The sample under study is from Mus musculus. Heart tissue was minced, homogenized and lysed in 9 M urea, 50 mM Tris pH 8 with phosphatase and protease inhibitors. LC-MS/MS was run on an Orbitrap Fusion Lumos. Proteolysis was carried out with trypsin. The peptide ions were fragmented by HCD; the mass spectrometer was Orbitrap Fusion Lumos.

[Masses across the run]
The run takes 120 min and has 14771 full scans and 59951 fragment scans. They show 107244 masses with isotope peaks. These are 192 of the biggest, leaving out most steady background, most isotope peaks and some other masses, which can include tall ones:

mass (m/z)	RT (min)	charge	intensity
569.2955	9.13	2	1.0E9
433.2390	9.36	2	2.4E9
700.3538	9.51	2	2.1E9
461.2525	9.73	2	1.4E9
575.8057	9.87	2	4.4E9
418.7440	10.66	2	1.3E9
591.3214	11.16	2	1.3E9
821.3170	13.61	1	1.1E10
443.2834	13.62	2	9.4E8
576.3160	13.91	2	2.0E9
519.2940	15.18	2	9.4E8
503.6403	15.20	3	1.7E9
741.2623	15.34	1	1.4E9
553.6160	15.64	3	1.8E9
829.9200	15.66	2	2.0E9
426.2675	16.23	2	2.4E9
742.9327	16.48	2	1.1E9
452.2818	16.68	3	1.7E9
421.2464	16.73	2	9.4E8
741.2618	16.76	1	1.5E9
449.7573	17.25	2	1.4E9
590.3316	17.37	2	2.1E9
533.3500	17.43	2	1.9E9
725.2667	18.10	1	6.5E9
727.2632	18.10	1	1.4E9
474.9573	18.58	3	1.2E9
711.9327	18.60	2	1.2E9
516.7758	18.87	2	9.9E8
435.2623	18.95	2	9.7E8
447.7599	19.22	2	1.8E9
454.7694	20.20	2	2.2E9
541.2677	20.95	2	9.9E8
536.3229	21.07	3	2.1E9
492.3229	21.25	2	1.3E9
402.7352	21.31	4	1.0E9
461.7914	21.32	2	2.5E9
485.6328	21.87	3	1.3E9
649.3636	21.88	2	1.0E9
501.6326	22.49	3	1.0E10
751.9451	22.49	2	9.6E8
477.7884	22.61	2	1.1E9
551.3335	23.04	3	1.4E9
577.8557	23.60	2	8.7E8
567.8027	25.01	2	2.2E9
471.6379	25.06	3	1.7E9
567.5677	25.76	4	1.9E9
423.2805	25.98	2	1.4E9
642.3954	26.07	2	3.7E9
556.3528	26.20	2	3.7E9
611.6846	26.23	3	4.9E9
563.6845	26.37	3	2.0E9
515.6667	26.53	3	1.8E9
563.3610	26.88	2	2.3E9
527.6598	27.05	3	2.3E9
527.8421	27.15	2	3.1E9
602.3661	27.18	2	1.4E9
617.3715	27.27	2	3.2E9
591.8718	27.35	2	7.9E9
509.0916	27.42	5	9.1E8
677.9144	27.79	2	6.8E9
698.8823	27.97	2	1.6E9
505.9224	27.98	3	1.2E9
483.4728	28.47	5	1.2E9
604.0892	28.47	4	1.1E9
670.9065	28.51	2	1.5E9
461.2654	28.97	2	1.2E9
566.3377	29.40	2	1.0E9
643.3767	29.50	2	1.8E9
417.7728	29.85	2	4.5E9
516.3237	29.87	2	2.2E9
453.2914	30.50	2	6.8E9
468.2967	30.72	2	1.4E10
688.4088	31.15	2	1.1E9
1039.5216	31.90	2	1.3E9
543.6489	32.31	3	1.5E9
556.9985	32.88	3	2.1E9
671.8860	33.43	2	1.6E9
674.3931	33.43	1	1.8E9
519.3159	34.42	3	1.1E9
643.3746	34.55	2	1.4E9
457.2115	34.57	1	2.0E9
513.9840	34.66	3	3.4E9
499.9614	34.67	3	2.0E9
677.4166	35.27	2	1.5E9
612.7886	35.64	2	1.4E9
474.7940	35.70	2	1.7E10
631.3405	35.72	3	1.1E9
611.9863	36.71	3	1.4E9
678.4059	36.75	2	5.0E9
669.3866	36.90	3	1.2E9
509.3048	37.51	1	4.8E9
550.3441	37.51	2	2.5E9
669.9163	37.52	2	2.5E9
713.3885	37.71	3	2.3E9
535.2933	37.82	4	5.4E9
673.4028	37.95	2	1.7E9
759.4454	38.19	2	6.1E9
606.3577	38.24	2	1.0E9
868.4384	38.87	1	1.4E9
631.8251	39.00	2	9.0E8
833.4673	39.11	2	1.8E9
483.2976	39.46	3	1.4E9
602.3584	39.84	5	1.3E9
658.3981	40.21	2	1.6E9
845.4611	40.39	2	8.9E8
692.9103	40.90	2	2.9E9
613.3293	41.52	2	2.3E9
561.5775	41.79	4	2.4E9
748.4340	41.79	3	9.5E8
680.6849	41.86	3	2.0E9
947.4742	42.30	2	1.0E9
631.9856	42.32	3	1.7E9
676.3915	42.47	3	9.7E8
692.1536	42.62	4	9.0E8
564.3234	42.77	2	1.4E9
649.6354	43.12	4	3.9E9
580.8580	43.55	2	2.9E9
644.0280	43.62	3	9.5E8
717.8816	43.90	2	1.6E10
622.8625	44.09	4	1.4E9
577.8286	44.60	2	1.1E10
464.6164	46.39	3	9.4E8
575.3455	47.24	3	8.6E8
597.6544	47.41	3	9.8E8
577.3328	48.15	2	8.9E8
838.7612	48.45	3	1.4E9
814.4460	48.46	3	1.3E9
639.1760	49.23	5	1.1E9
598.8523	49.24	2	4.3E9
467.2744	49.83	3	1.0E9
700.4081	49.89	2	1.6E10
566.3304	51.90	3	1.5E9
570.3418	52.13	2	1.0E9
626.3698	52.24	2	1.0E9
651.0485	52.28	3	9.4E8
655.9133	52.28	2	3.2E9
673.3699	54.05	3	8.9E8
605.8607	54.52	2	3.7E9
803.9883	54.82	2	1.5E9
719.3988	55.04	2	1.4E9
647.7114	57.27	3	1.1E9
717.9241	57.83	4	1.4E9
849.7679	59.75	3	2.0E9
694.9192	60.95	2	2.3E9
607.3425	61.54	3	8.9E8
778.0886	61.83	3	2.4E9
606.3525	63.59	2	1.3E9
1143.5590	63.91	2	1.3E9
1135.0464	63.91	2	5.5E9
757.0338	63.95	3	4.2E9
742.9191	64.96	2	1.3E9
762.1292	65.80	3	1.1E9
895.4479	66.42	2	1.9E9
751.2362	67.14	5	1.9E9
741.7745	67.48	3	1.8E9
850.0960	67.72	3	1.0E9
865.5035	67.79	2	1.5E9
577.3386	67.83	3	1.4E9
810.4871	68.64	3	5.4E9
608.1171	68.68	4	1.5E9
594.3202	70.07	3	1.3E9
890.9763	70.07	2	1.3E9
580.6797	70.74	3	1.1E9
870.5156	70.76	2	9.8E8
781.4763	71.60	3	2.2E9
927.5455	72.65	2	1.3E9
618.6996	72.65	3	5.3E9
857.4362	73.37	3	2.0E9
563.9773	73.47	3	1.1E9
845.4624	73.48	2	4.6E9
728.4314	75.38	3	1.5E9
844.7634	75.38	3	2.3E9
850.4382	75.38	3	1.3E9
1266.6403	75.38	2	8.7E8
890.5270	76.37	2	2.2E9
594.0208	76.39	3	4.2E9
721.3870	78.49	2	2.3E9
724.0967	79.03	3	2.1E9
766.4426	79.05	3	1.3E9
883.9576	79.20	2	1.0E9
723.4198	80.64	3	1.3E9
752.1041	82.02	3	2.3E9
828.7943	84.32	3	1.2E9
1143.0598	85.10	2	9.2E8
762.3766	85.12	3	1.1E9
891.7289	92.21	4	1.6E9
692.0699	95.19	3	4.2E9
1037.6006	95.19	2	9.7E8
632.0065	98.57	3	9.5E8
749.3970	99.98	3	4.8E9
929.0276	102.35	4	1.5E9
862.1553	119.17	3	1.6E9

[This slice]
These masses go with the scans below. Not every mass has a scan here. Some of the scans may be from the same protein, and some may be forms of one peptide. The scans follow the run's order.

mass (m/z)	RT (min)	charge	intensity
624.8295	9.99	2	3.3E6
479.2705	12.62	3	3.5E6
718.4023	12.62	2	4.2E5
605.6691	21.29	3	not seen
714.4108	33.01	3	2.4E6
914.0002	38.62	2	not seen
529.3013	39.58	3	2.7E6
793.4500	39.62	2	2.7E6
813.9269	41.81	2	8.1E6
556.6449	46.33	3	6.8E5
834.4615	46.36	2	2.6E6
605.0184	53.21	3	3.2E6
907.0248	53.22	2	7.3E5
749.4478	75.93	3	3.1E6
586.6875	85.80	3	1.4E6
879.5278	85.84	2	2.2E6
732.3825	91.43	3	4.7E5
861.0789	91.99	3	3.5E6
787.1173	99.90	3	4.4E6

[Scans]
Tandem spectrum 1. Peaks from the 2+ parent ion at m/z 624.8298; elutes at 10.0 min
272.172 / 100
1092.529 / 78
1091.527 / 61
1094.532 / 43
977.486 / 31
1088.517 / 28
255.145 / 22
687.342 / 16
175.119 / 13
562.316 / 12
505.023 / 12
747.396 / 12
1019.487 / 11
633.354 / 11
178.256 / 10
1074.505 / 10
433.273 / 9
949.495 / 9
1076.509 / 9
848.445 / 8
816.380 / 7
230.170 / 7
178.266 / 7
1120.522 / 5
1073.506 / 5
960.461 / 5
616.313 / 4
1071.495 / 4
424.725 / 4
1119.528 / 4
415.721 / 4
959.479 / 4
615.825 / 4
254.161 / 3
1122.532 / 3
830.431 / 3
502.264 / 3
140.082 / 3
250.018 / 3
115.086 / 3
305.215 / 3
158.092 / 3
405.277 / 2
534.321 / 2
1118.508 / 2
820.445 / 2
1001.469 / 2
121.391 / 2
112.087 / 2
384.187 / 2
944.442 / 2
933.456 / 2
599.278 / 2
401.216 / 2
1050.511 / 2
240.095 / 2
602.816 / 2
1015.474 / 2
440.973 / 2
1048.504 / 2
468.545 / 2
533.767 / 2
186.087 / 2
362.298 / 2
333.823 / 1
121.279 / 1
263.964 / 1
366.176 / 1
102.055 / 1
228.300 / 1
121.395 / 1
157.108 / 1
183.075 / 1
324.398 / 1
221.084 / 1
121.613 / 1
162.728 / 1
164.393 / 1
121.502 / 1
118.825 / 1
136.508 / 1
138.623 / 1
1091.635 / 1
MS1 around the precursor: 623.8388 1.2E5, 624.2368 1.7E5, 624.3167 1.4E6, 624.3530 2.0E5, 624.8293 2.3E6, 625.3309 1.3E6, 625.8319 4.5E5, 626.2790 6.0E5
Matched peaks:
272.17: y_2
977.49: b_6
255.15: y_2-NH3
687.34: y_6
175.12: y_1
562.32: b_2
747.40: b_4
633.35: b_3
433.27: b_1
949.50: a_6
848.45: b_5
816.38: y_7
960.46: b_6-NH3
959.48: b_6-H2O
615.83: prec-H2O^2
254.16: y_2-H2O
830.43: b_5-H2O
502.26: y_4
305.22: whole tag
158.09: y_1-NH3
405.28: a_1
534.32: a_2
820.45: a_5
112.09: Imm-R-NH3
384.19: y_3-NH3
599.28: y_5-NH3
401.22: y_3
186.09: internal-AN
102.06: Imm-E
157.11: y_1-H2O
Candidate: [+304.2071]-QEANTEPR - high
Source protein: Signal recognition particle subunit SRP68 (Srp68, Q8BMA6)

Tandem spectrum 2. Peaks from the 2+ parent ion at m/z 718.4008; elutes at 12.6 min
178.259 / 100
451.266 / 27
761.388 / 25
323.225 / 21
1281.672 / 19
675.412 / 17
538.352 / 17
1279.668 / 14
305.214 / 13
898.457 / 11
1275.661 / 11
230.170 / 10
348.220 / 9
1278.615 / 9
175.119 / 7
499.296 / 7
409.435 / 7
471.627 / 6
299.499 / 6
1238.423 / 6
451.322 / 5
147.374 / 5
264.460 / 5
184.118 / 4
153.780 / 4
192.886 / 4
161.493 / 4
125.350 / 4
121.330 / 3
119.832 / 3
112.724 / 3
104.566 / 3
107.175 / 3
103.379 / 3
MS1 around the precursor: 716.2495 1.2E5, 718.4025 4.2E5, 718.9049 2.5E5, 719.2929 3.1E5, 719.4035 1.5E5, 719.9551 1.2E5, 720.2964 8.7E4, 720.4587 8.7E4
Matched peaks:
761.39: b_4
675.41: y_3
538.35: y_2
305.21: whole tag
898.46: b_5
499.30: b_2
451.32: y_1
Candidate: [+304.2071]-GHFDHSK[+304.2071] - fairly high
Source protein: Surfeit locus protein 1 (Surf1, P09925)

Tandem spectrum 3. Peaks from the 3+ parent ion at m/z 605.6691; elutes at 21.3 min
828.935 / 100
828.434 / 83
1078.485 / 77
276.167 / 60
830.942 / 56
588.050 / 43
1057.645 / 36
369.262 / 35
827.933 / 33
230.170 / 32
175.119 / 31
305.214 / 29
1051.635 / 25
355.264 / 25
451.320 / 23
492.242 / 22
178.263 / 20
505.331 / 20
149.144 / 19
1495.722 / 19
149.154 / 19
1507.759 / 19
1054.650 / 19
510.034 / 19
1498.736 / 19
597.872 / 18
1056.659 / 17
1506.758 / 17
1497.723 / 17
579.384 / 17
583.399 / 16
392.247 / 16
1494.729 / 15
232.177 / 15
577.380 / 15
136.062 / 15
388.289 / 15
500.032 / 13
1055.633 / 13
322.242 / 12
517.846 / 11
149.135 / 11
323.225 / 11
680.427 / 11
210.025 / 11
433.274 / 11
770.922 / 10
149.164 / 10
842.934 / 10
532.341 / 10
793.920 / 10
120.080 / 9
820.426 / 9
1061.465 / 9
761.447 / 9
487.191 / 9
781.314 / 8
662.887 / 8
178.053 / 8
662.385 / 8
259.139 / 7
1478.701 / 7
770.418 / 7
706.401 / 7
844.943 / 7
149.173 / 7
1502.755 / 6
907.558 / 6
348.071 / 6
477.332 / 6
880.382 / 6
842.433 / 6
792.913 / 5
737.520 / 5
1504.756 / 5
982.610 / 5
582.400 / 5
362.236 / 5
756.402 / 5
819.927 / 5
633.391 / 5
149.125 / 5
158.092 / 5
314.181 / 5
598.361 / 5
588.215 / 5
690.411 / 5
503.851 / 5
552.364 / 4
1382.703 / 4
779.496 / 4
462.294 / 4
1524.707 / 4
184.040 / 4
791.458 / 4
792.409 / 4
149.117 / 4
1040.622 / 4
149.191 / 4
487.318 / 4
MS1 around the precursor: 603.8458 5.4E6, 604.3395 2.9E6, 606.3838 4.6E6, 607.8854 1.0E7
Matched peaks:
1078.49: y_9
276.17: y_2
369.26: b_1^2
175.12: y_1
305.21: whole tag
492.24: y_4
517.85: b_4^2
770.92: b_8^2 13C
1061.47: y_9-NH3
781.31: y_6
662.89: b_6^2 13C
662.39: b_6^2
259.14: y_2-NH3
770.42: b_8^2
880.38: y_7
737.52: b_1
158.09: y_1-NH3
Candidate: [+304.2071]-K[+304.2071]PTVC[+57.0215]ESETR - high
Source protein: Striated muscle-specific serine/threonine-protein kinase (Speg, Q62407)

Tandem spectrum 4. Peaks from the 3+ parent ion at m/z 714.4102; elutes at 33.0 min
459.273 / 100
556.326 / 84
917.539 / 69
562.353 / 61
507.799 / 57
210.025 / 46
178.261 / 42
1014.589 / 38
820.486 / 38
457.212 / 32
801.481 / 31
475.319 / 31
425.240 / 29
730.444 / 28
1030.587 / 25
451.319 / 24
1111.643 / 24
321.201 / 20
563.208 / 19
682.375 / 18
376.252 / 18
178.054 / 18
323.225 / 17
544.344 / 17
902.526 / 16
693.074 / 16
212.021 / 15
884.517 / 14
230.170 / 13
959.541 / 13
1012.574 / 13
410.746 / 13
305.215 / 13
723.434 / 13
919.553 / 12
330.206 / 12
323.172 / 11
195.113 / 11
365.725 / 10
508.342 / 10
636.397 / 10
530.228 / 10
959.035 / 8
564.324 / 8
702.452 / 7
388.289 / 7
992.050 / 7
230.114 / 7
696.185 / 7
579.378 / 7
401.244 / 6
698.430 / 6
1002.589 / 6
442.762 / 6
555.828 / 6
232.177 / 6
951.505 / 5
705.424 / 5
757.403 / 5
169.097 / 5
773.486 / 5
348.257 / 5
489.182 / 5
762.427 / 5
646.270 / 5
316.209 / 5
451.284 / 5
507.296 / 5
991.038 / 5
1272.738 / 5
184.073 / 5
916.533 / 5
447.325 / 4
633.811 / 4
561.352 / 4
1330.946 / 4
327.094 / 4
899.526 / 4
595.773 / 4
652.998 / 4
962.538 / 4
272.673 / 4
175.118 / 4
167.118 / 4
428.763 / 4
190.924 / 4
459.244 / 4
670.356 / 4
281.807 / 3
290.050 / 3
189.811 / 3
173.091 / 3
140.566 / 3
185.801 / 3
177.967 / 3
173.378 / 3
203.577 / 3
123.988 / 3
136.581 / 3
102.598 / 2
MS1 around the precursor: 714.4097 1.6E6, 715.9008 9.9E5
Matched peaks:
459.27: y_7^2
556.33: y_9^2
917.54: y_7
562.35: b_3
507.80: y_8^2
1014.59: y_8
820.49: y_6
801.48: b_6
475.32: b_2
730.44: b_5
1030.59: b_8
451.32: y_1
1111.64: y_9
376.25: b_1
544.34: b_3-H2O
902.53: b_7
884.52: b_7-H2O
1012.57: b_8-H2O
410.75: y_6^2
305.22: whole tag
723.43: y_5
323.17: internal-QPP
195.11: internal-PP
508.34: y_2
636.40: y_4
702.45: a_5
230.11: internal-TQ
579.38: y_3
1002.59: a_8
705.42: y_5-H2O
169.10: internal-PA
773.49: a_6
348.26: a_1
447.33: a_2
899.53: y_7-H2O
167.12: internal-PP-CO
173.09: internal-AT
Candidate: [+304.2071]-AVSPAATQPPPPSGAGK[+304.2071] - high
Source protein: Striated muscle-specific serine/threonine-protein kinase (Speg, Q62407)

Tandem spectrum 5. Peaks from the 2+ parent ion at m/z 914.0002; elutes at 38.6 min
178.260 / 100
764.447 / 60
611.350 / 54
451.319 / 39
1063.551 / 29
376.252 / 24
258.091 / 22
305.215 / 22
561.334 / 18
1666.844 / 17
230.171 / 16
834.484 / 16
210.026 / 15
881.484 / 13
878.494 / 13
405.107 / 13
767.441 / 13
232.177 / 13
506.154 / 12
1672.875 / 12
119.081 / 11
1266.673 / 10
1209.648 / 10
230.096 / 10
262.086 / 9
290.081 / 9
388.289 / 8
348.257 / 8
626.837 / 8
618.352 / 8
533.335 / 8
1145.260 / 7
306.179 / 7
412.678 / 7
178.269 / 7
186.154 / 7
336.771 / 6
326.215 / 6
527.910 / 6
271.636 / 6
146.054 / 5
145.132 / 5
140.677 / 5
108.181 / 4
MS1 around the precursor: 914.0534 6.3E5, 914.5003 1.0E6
Matched peaks:
764.45: y_4
451.32: y_1
1063.55: b_8
376.25: b_1
305.22: whole tag
561.33: b_3
878.49: y_5
1266.67: y_9
1209.65: y_8
348.26: a_1
618.35: b_4
533.34: a_3
Candidate: [+304.2071]-AGQGPFSNPSEK[+304.2071] - high
Source protein: Striated muscle-specific serine/threonine-protein kinase (Speg, Q62407)

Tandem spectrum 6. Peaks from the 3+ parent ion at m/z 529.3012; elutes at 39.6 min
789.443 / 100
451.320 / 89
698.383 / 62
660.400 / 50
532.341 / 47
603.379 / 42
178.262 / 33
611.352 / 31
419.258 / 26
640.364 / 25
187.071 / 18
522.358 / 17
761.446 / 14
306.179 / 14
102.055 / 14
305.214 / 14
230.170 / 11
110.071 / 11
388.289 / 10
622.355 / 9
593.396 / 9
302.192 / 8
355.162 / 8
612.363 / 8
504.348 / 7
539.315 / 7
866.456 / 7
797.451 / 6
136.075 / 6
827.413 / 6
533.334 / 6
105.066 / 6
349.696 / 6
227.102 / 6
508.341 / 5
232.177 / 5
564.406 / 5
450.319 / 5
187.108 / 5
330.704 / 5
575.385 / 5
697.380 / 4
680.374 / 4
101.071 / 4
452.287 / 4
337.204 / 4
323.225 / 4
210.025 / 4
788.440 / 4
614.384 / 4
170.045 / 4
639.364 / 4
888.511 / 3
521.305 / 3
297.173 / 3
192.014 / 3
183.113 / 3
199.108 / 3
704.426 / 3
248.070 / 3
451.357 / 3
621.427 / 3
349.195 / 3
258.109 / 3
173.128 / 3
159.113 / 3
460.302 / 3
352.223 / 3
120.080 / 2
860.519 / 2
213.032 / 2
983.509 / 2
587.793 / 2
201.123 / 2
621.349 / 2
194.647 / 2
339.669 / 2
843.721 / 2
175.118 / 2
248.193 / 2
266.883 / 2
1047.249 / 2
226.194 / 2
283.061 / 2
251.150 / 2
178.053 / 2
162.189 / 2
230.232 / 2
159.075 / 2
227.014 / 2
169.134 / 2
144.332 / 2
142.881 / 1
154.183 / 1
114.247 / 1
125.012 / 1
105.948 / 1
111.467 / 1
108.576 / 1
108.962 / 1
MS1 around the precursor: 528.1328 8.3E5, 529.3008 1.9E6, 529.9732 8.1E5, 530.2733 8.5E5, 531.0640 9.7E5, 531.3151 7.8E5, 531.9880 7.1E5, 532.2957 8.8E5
Matched peaks:
789.44: b_5
451.32: y_1
698.38: y_3
660.40: b_4
532.34: b_2
603.38: b_3
611.35: y_2
419.26: b_1
187.07: internal-GE
761.45: a_5
306.18: y_2^2
102.06: Imm-E
305.21: whole tag
504.35: a_2
797.45: y_4
349.70: y_3^2
187.11: internal-VS
575.39: a_3
680.37: y_3-H2O
888.51: b_6
248.07: internal-SC[+57.0215]
258.11: internal-AGE
159.11: internal-VS-CO
860.52: a_6
983.51: y_6
159.08: internal-GE-CO
Candidate: [+304.2071]-NLAGEVSC[+57.0215]K[+304.2071] - high
Source protein: Striated muscle-specific serine/threonine-protein kinase (Speg, Q62407)

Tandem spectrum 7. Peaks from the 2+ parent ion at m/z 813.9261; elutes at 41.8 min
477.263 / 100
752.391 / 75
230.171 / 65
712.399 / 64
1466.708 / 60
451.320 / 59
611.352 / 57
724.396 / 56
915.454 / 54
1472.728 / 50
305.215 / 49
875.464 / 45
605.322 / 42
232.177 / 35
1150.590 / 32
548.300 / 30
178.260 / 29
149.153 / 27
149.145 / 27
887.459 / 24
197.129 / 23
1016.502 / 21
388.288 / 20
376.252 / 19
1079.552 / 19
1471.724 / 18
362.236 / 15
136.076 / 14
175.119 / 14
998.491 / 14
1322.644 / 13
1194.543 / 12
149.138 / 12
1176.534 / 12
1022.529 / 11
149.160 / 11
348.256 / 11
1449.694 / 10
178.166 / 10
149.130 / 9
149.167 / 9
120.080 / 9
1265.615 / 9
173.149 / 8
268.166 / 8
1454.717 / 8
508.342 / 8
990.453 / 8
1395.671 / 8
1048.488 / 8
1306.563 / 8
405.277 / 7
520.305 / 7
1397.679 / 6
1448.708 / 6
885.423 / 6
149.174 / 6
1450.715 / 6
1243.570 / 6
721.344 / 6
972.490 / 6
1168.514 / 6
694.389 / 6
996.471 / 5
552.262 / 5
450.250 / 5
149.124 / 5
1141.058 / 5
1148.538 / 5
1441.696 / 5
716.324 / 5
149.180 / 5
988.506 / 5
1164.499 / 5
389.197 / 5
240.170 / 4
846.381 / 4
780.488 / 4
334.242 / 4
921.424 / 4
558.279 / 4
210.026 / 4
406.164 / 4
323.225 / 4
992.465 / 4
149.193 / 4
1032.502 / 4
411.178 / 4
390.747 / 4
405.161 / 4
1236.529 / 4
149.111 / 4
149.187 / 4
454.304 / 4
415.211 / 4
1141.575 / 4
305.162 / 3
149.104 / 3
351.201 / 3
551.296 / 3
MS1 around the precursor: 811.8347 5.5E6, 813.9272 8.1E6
Matched peaks:
477.26: b_2
752.39: b_5
712.40: y_3
451.32: y_1
611.35: y_2
724.40: a_5
915.45: b_6
305.22: whole tag
875.46: y_4
605.32: b_4
1150.59: y_7
548.30: b_3
887.46: a_6
1016.50: b_7
1079.55: y_6
362.24: b_1
136.08: Imm-Y
998.49: b_7-H2O
1176.53: b_8
1022.53: y_5
120.08: Imm-F
1265.62: y_8
520.31: a_3
694.39: y_3-H2O
1148.54: a_8
988.51: a_7
334.24: a_1
Candidate: [+304.2071]-GDAGFYTC[+57.0215]K[+304.2071] - high
Source protein: Striated muscle-specific serine/threonine-protein kinase (Speg, Q62407)

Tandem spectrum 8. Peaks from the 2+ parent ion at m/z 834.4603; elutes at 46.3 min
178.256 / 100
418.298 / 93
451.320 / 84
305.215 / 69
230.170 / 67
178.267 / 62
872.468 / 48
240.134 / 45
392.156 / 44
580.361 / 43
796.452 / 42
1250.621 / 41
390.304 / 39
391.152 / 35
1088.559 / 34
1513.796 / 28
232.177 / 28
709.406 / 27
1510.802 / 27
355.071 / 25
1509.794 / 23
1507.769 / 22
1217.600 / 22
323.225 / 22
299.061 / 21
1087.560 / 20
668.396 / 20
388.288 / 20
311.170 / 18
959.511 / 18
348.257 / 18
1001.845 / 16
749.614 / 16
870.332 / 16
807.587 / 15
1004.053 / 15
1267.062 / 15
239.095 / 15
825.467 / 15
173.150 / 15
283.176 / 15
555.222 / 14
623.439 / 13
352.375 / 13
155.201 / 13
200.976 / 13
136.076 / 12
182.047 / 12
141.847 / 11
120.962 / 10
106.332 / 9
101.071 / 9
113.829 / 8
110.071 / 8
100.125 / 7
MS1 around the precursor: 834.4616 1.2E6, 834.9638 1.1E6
Matched peaks:
418.30: b_1
451.32: y_1
305.22: whole tag
872.47: y_4
580.36: y_2
796.45: b_4
1250.62: y_7
390.30: a_1
1088.56: b_6
709.41: y_3
1217.60: b_7
1087.56: y_6
668.40: b_3
959.51: b_5
136.08: Imm-Y
101.07: Imm-Q
Candidate: [+304.2071]-LYSQYEEK[+304.2071] - high
Source protein: Myocardial zonula adherens protein (Myzap, Q3UIJ9)

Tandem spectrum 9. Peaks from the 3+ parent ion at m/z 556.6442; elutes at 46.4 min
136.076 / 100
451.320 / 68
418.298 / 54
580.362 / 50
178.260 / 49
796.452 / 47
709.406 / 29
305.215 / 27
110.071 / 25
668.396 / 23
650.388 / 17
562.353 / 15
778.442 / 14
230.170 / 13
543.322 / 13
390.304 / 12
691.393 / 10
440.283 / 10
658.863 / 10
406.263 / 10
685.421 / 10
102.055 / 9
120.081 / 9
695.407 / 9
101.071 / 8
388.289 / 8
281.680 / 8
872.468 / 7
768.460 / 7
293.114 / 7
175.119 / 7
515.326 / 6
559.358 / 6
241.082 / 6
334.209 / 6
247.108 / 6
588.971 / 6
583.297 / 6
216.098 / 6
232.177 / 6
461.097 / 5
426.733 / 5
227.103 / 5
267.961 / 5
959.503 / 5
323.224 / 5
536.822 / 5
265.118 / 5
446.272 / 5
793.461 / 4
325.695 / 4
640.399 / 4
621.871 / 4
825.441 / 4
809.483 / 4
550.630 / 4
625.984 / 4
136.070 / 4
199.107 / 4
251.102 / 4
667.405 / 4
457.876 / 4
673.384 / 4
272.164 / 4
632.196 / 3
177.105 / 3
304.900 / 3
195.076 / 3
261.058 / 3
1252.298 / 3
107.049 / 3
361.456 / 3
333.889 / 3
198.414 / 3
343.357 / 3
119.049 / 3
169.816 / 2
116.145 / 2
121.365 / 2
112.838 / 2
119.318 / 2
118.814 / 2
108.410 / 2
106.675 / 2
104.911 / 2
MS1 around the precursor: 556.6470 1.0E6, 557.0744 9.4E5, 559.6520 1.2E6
Same neutral mass as scan 8, in a different charge state and at about the same time. The peaks in common include that scan's b_1, b_3, b_4, y_1, y_2, y_3 and y_4.
Matched peaks:
136.08: Imm-Y
451.32: y_1
418.30: b_1
580.36: y_2
796.45: b_4
709.41: y_3
305.22: whole tag
668.40: b_3
650.39: b_3-H2O
562.35: y_2-H2O
778.44: b_4-H2O
390.30: a_1
691.39: y_3-H2O
102.06: Imm-E
101.07: Imm-Q
281.68: y_2-H2O^2
872.47: y_4
768.46: a_4
293.11: internal-YE
216.10: internal-SQ
265.12: internal-YE-CO
640.40: a_3
251.10: internal-YS
Candidate: [+304.2071]-LYSQYEEK[+304.2071] - high
Source protein: Myocardial zonula adherens protein (Myzap, Q3UIJ9)

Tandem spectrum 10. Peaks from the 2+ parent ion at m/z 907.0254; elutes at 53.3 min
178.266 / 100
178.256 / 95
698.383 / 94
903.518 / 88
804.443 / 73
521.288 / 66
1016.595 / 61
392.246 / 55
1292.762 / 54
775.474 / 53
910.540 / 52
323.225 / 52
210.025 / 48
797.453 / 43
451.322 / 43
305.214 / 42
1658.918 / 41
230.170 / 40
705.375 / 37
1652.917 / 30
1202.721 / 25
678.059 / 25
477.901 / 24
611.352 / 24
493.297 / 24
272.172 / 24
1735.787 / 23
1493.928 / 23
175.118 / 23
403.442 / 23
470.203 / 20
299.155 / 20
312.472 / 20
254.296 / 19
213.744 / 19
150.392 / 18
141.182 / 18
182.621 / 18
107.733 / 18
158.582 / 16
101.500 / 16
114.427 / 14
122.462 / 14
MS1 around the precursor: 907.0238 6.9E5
Matched peaks:
698.38: y_3
903.52: b_6
804.44: b_5
521.29: b_2
1016.60: b_7
392.25: b_1
1292.76: y_9
910.54: y_5
797.45: y_4
451.32: y_1
305.21: whole tag
705.38: b_4
611.35: y_2
493.30: a_2
Candidate: [+304.2071]-SEPSVVIVSC[+57.0215]K[+304.2071] - high
Source protein: Striated muscle-specific serine/threonine-protein kinase (Speg, Q62407)

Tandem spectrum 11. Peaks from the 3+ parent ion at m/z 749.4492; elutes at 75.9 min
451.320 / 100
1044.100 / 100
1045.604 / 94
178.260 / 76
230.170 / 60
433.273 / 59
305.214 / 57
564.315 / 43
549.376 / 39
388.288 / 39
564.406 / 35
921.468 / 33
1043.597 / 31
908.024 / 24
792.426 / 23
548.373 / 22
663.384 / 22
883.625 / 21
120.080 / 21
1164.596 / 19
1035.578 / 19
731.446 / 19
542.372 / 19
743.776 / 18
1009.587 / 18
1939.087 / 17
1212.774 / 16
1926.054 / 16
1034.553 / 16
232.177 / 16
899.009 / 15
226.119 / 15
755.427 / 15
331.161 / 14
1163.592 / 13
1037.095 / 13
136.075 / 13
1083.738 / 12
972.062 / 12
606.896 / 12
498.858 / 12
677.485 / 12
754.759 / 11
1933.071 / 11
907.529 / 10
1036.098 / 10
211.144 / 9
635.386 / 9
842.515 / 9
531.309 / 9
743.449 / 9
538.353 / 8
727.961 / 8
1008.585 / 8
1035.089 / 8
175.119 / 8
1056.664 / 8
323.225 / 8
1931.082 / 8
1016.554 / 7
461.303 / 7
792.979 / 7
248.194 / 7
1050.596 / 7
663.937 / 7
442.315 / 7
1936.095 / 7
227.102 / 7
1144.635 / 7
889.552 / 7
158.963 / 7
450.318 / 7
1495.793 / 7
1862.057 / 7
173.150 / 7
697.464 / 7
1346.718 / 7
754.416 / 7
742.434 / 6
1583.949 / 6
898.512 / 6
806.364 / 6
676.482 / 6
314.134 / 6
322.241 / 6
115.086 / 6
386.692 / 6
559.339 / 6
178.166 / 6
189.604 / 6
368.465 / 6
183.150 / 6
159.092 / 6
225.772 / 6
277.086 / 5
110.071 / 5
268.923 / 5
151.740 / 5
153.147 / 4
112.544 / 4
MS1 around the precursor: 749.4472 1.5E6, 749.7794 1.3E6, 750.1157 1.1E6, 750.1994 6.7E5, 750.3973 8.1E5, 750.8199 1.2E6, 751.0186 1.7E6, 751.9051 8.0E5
Matched peaks:
451.32: y_1
433.27: b_1
305.21: whole tag
564.32: b_2
921.47: b_5
792.43: b_4
663.38: b_3
883.63: y_2
542.37: y_4^2
743.78: prec-NH3^3
1212.77: y_5
1034.55: b_6
1163.59: b_7
1083.74: y_4
606.90: y_5^2
498.86: y_3^2
907.53: y_10^2
635.39: a_3
743.45: prec-H2O^3
727.96: y_7^2
442.32: y_2^2
1583.95: y_8
898.51: b_10^2
Candidate: [+304.2071]-QMVEEIESLK[+304.2071]K[+304.2071] - high
Source protein: Myocardial zonula adherens protein (Myzap, Q3UIJ9)

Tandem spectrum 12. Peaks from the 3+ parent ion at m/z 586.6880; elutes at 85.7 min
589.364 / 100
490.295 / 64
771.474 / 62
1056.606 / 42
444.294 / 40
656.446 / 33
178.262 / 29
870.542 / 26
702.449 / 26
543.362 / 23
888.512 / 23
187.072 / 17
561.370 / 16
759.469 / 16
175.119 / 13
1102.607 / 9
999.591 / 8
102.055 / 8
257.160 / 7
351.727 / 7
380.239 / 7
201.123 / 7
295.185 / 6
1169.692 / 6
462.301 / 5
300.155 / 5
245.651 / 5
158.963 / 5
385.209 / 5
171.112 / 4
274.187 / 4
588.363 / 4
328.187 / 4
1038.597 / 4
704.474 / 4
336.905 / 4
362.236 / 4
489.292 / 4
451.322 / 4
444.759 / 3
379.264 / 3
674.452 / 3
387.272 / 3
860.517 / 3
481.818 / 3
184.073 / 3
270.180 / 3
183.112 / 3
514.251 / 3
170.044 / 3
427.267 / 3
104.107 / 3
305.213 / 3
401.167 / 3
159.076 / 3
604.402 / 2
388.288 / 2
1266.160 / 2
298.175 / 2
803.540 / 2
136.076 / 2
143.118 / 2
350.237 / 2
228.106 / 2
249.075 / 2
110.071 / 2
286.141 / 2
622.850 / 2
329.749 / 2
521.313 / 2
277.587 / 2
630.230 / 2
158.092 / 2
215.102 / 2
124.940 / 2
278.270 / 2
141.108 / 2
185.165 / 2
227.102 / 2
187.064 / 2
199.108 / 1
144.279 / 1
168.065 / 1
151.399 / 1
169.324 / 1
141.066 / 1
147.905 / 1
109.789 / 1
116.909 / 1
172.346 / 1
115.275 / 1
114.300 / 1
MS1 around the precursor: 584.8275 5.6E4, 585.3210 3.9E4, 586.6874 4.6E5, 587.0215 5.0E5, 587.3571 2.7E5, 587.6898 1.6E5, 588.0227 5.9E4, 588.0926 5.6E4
Matched peaks:
589.36: b_3
490.30: b_2
771.47: y_7
1056.61: y_10
444.29: y_4
656.45: y_6
870.54: y_8
702.45: b_4
543.36: y_5
888.51: b_6
187.07: internal-GE
561.37: a_3
759.47: b_5
175.12: y_1
1102.61: b_8
999.59: y_9
102.06: Imm-E
257.16: y_2-NH3
1169.69: y_11
462.30: a_2
300.16: internal-LGE
385.21: internal-DLVG
171.11: internal-LG
274.19: y_2
328.19: internal-VDL
1038.60: y_10-H2O
362.24: b_1
674.45: a_4
387.27: y_3
860.52: a_6
270.18: internal-VLG
427.27: y_4-NH3
305.21: whole tag
401.17: internal-GEVD
159.08: internal-GE-CO
143.12: internal-LG-CO
286.14: internal-GEV
158.09: y_1-NH3
215.10: internal-VD
Candidate: [+304.2071]-GQVLGEVDLVGIVR - high
Source protein: Surfeit locus protein 1 (Surf1, P09925)

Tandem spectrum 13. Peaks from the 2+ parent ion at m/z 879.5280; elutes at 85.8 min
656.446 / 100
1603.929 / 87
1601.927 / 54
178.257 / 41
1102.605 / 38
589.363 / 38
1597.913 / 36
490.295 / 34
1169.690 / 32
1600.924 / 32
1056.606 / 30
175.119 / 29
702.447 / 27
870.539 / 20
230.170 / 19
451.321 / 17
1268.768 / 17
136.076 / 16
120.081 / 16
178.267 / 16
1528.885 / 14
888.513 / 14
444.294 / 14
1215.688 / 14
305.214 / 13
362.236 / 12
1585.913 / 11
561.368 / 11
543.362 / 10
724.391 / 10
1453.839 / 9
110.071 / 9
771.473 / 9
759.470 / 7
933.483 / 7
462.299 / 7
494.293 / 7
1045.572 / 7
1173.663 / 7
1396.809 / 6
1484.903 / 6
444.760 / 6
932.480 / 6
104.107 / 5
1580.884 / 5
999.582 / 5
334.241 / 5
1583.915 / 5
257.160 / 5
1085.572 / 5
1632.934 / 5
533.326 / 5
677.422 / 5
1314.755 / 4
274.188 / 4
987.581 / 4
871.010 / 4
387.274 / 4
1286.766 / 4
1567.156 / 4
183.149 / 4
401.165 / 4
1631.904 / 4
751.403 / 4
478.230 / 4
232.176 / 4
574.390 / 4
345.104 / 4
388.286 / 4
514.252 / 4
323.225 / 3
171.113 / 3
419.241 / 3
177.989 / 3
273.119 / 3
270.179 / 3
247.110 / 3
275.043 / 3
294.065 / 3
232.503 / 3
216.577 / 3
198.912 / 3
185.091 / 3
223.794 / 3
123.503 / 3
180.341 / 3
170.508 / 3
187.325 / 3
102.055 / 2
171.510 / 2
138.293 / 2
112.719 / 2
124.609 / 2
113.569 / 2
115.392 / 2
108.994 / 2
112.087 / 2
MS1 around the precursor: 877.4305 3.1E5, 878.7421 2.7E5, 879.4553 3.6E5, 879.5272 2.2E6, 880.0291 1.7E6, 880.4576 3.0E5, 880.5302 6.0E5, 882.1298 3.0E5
Same neutral mass as scan 12, at another charge and at about the same time. Shared peaks include scan 12's y_4, y_5, y_6, y_7, y_8, y_9, y_10 and y_11.
Matched peaks:
656.45: y_6
1102.61: b_8
589.36: b_3
490.30: b_2
1169.69: y_11
1056.61: y_10
175.12: y_1
702.45: b_4
870.54: y_8
1268.77: y_12
888.51: b_6
444.29: y_4
1215.69: b_9
305.21: whole tag
362.24: b_1
561.37: a_3
543.36: y_5
771.47: y_7
759.47: b_5
462.30: a_2
1396.81: y_13
999.58: y_9
334.24: a_1
257.16: y_2-NH3
1085.57: b_8-NH3
1314.76: b_10
274.19: y_2
987.58: b_7
871.01: prec-NH3^2
387.27: y_3
1286.77: a_10
401.17: internal-GEVD
171.11: internal-LG
270.18: internal-VLG
102.06: Imm-E
112.09: Imm-R-NH3
Candidate: [+304.2071]-GQVLGEVDLVGIVR - high
Source protein: Surfeit locus protein 1 (Surf1, P09925)

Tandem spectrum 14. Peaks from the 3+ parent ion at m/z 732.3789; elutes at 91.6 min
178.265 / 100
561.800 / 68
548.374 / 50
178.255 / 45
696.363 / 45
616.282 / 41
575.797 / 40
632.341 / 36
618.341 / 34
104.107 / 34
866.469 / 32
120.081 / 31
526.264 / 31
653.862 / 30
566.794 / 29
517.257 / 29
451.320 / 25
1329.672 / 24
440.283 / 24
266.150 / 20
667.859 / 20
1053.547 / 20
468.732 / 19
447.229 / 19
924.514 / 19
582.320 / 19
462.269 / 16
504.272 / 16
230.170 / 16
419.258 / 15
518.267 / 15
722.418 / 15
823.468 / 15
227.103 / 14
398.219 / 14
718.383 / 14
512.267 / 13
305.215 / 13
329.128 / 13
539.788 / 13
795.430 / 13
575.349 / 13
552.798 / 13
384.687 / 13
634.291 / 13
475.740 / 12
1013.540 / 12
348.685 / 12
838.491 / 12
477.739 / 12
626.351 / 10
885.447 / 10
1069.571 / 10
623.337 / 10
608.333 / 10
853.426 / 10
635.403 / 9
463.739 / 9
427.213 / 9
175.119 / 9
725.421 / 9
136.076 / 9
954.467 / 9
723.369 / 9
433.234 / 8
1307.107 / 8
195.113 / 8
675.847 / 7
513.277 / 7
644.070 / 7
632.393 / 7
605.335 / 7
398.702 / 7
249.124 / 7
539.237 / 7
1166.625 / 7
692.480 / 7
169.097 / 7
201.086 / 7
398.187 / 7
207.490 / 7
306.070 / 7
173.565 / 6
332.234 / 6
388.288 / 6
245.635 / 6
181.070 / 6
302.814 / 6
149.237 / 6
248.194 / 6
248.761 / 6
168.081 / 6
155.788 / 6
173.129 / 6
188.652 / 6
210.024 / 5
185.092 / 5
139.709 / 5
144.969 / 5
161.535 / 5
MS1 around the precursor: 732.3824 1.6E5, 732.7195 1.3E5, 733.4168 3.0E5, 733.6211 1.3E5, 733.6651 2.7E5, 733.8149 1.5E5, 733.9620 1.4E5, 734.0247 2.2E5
Matched peaks:
696.36: b_3
866.47: b_5
120.08: Imm-F
1329.67: y_11
1053.55: y_9
924.51: y_8
582.32: b_2
462.27: y_4
419.26: b_1
722.42: y_6
823.47: y_7
305.22: whole tag
795.43: b_4
575.35: y_5
1013.54: b_6
175.12: y_1
136.08: Imm-Y
Candidate: [+304.2071]-NYNVAFEETTFLSLSR - fairly high
Source protein: Striated muscle-specific serine/threonine-protein kinase (Speg, Q62407)

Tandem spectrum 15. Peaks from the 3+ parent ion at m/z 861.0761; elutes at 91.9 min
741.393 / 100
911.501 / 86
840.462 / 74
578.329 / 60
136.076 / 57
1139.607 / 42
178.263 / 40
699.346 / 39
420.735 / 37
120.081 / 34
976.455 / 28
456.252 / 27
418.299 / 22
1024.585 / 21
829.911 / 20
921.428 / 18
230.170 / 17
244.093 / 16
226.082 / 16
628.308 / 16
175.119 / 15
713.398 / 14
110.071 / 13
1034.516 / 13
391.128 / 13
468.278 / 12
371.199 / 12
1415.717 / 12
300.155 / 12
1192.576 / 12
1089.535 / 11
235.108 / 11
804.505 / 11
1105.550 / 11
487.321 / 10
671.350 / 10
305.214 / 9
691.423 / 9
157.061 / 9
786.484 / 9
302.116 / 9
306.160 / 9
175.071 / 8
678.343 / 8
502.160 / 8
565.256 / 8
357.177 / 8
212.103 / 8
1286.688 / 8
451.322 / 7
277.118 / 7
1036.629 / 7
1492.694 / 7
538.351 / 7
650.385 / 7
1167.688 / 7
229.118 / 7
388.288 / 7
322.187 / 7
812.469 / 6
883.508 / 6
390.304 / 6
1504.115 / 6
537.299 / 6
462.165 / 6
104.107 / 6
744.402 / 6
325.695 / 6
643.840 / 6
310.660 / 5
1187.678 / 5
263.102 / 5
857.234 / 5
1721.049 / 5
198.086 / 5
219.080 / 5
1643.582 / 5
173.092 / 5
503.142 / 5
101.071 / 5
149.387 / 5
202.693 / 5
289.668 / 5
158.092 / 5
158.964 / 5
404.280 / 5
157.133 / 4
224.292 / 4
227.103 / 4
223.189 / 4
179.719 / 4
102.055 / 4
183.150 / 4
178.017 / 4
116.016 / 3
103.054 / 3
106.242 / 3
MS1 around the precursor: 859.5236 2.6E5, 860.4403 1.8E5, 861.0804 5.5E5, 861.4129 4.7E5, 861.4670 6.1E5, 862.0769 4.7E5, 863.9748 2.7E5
Matched peaks:
136.08: Imm-Y
699.35: b_3
976.46: b_5
921.43: y_7
628.31: b_2
175.12: y_1
1034.52: y_8
468.28: b_1
1192.58: y_10
1089.54: b_6
1105.55: y_9
671.35: a_3
305.21: whole tag
306.16: y_2
678.34: y_5
565.26: y_4
357.18: internal-INE
1492.69: y_13
101.07: Imm-Q
158.09: y_1-NH3
102.06: Imm-E
Candidate: [+304.2071]-YC[+57.0215]AYNIGDQSAINELMQMR - high
Source protein: Signal recognition particle subunit SRP68 (Srp68, Q8BMA6)

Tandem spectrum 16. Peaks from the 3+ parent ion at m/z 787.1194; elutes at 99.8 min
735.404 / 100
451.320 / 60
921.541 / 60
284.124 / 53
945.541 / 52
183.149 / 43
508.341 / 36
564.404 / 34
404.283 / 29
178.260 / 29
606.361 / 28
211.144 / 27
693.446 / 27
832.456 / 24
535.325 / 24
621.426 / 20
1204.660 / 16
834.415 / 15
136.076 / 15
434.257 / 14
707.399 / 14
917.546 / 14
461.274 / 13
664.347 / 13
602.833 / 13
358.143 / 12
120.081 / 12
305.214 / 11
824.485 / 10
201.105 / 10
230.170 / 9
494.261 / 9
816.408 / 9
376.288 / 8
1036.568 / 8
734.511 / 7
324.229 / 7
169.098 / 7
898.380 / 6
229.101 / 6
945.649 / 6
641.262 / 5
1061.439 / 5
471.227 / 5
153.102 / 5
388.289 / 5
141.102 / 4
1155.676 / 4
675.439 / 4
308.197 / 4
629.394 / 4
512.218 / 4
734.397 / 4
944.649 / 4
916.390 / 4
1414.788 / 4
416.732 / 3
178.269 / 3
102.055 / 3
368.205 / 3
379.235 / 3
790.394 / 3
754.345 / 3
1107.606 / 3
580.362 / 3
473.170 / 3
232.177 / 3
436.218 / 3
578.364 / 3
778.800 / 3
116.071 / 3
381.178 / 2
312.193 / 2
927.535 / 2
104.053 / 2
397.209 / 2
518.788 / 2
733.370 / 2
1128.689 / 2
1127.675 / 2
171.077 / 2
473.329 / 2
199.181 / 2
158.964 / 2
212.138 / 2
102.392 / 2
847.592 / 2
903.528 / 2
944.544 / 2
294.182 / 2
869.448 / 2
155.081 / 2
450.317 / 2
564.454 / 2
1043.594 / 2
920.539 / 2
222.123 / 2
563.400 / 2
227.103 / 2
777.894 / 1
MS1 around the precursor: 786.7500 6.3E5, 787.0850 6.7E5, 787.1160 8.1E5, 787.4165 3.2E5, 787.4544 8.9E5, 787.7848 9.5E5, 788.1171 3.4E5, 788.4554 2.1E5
Matched peaks:
735.40: b_4
451.32: y_1
921.54: y_5
284.12: internal-PAD
945.54: b_6
183.15: internal-PI-CO
564.40: y_2
404.28: b_1
606.36: b_3
211.14: internal-PI
693.45: y_3
832.46: b_5
535.33: b_2
1204.66: y_8
917.55: a_6
461.27: y_5^2
602.83: y_8^2
358.14: internal-PME
305.21: whole tag
824.49: y_4
201.11: internal-PM-CO
494.26: internal-PLPAD
376.29: a_1
1036.57: y_6
324.23: internal-IPL
169.10: internal-PA
229.10: internal-PM
641.26: internal-PADPME
471.23: internal-PMEL
141.10: internal-PA-CO
1155.68: b_8
675.44: y_3-H2O
308.20: internal-PIP
512.22: internal-PADPM
1414.79: y_10
102.06: Imm-E
379.24: internal-PLPA
1107.61: y_7
473.17: internal-DPME
578.36: a_3
381.18: internal-PADP
927.54: b_6-H2O
104.05: Imm-M
397.21: internal-LPAD
518.79: y_6^2
1127.68: a_8
903.53: y_5-H2O
227.10: internal-EP
Candidate: [+304.2071]-VMAEPIPLPADPMELK[+304.2071] - fairly high
Source protein: Surfeit locus protein 1 (Surf1, P09925)

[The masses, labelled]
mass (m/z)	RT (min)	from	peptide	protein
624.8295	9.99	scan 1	[+304.2071]-QEANTEPR	Srp68
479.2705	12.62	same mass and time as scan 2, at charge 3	[+304.2071]-GHFDHSK[+304.2071]	Surf1
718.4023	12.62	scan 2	[+304.2071]-GHFDHSK[+304.2071]	Surf1
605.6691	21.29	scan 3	[+304.2071]-K[+304.2071]PTVC[+57.0215]ESETR	Speg
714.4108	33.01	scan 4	[+304.2071]-AVSPAATQPPPPSGAGK[+304.2071]	Speg
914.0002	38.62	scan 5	[+304.2071]-AGQGPFSNPSEK[+304.2071]	Speg
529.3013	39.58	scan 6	[+304.2071]-NLAGEVSC[+57.0215]K[+304.2071]	Speg
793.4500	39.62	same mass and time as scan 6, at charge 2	[+304.2071]-NLAGEVSC[+57.0215]K[+304.2071]	Speg
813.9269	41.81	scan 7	[+304.2071]-GDAGFYTC[+57.0215]K[+304.2071]	Speg
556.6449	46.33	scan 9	[+304.2071]-LYSQYEEK[+304.2071]	Myzap
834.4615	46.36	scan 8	[+304.2071]-LYSQYEEK[+304.2071]	Myzap
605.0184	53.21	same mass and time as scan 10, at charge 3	[+304.2071]-SEPSVVIVSC[+57.0215]K[+304.2071]	Speg
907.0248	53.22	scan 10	[+304.2071]-SEPSVVIVSC[+57.0215]K[+304.2071]	Speg
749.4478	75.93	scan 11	[+304.2071]-QMVEEIESLK[+304.2071]K[+304.2071]	Myzap
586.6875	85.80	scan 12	[+304.2071]-GQVLGEVDLVGIVR	Surf1
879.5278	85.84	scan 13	[+304.2071]-GQVLGEVDLVGIVR	Surf1
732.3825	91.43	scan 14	[+304.2071]-NYNVAFEETTFLSLSR	Speg
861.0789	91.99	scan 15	[+304.2071]-YC[+57.0215]AYNIGDQSAINELMQMR	Srp68
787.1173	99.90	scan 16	[+304.2071]-VMAEPIPLPADPMELK[+304.2071]	Surf1

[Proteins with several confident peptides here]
- Scans 1 and 15: 2 peptides of Signal recognition particle subunit SRP68 (Srp68, Q8BMA6). These scans cover residues 142-149 and 245-263 of its 625 residues.
- Scans 2, 12, 13 and 16: 3 peptides of Surfeit locus protein 1 (Surf1, P09925). These scans cover residues 105-120, 131-137 and 201-214 of its 306 residues.
- Scans 3, 4, 5, 6, 7, 10 and 14: 7 peptides of Striated muscle-specific serine/threonine-protein kinase (Speg, Q62407). These scans cover residues 552-568, 940-948, 1566-1574, 1693-1702, 1816-1831, 2629-2639 and 2757-2768 of its 3262 residues.
- Scans 8, 9 and 11: 2 peptides of Myocardial zonula adherens protein (Myzap, Q3UIJ9). These scans cover residues 245-252 and 369-379 of its 466 residues.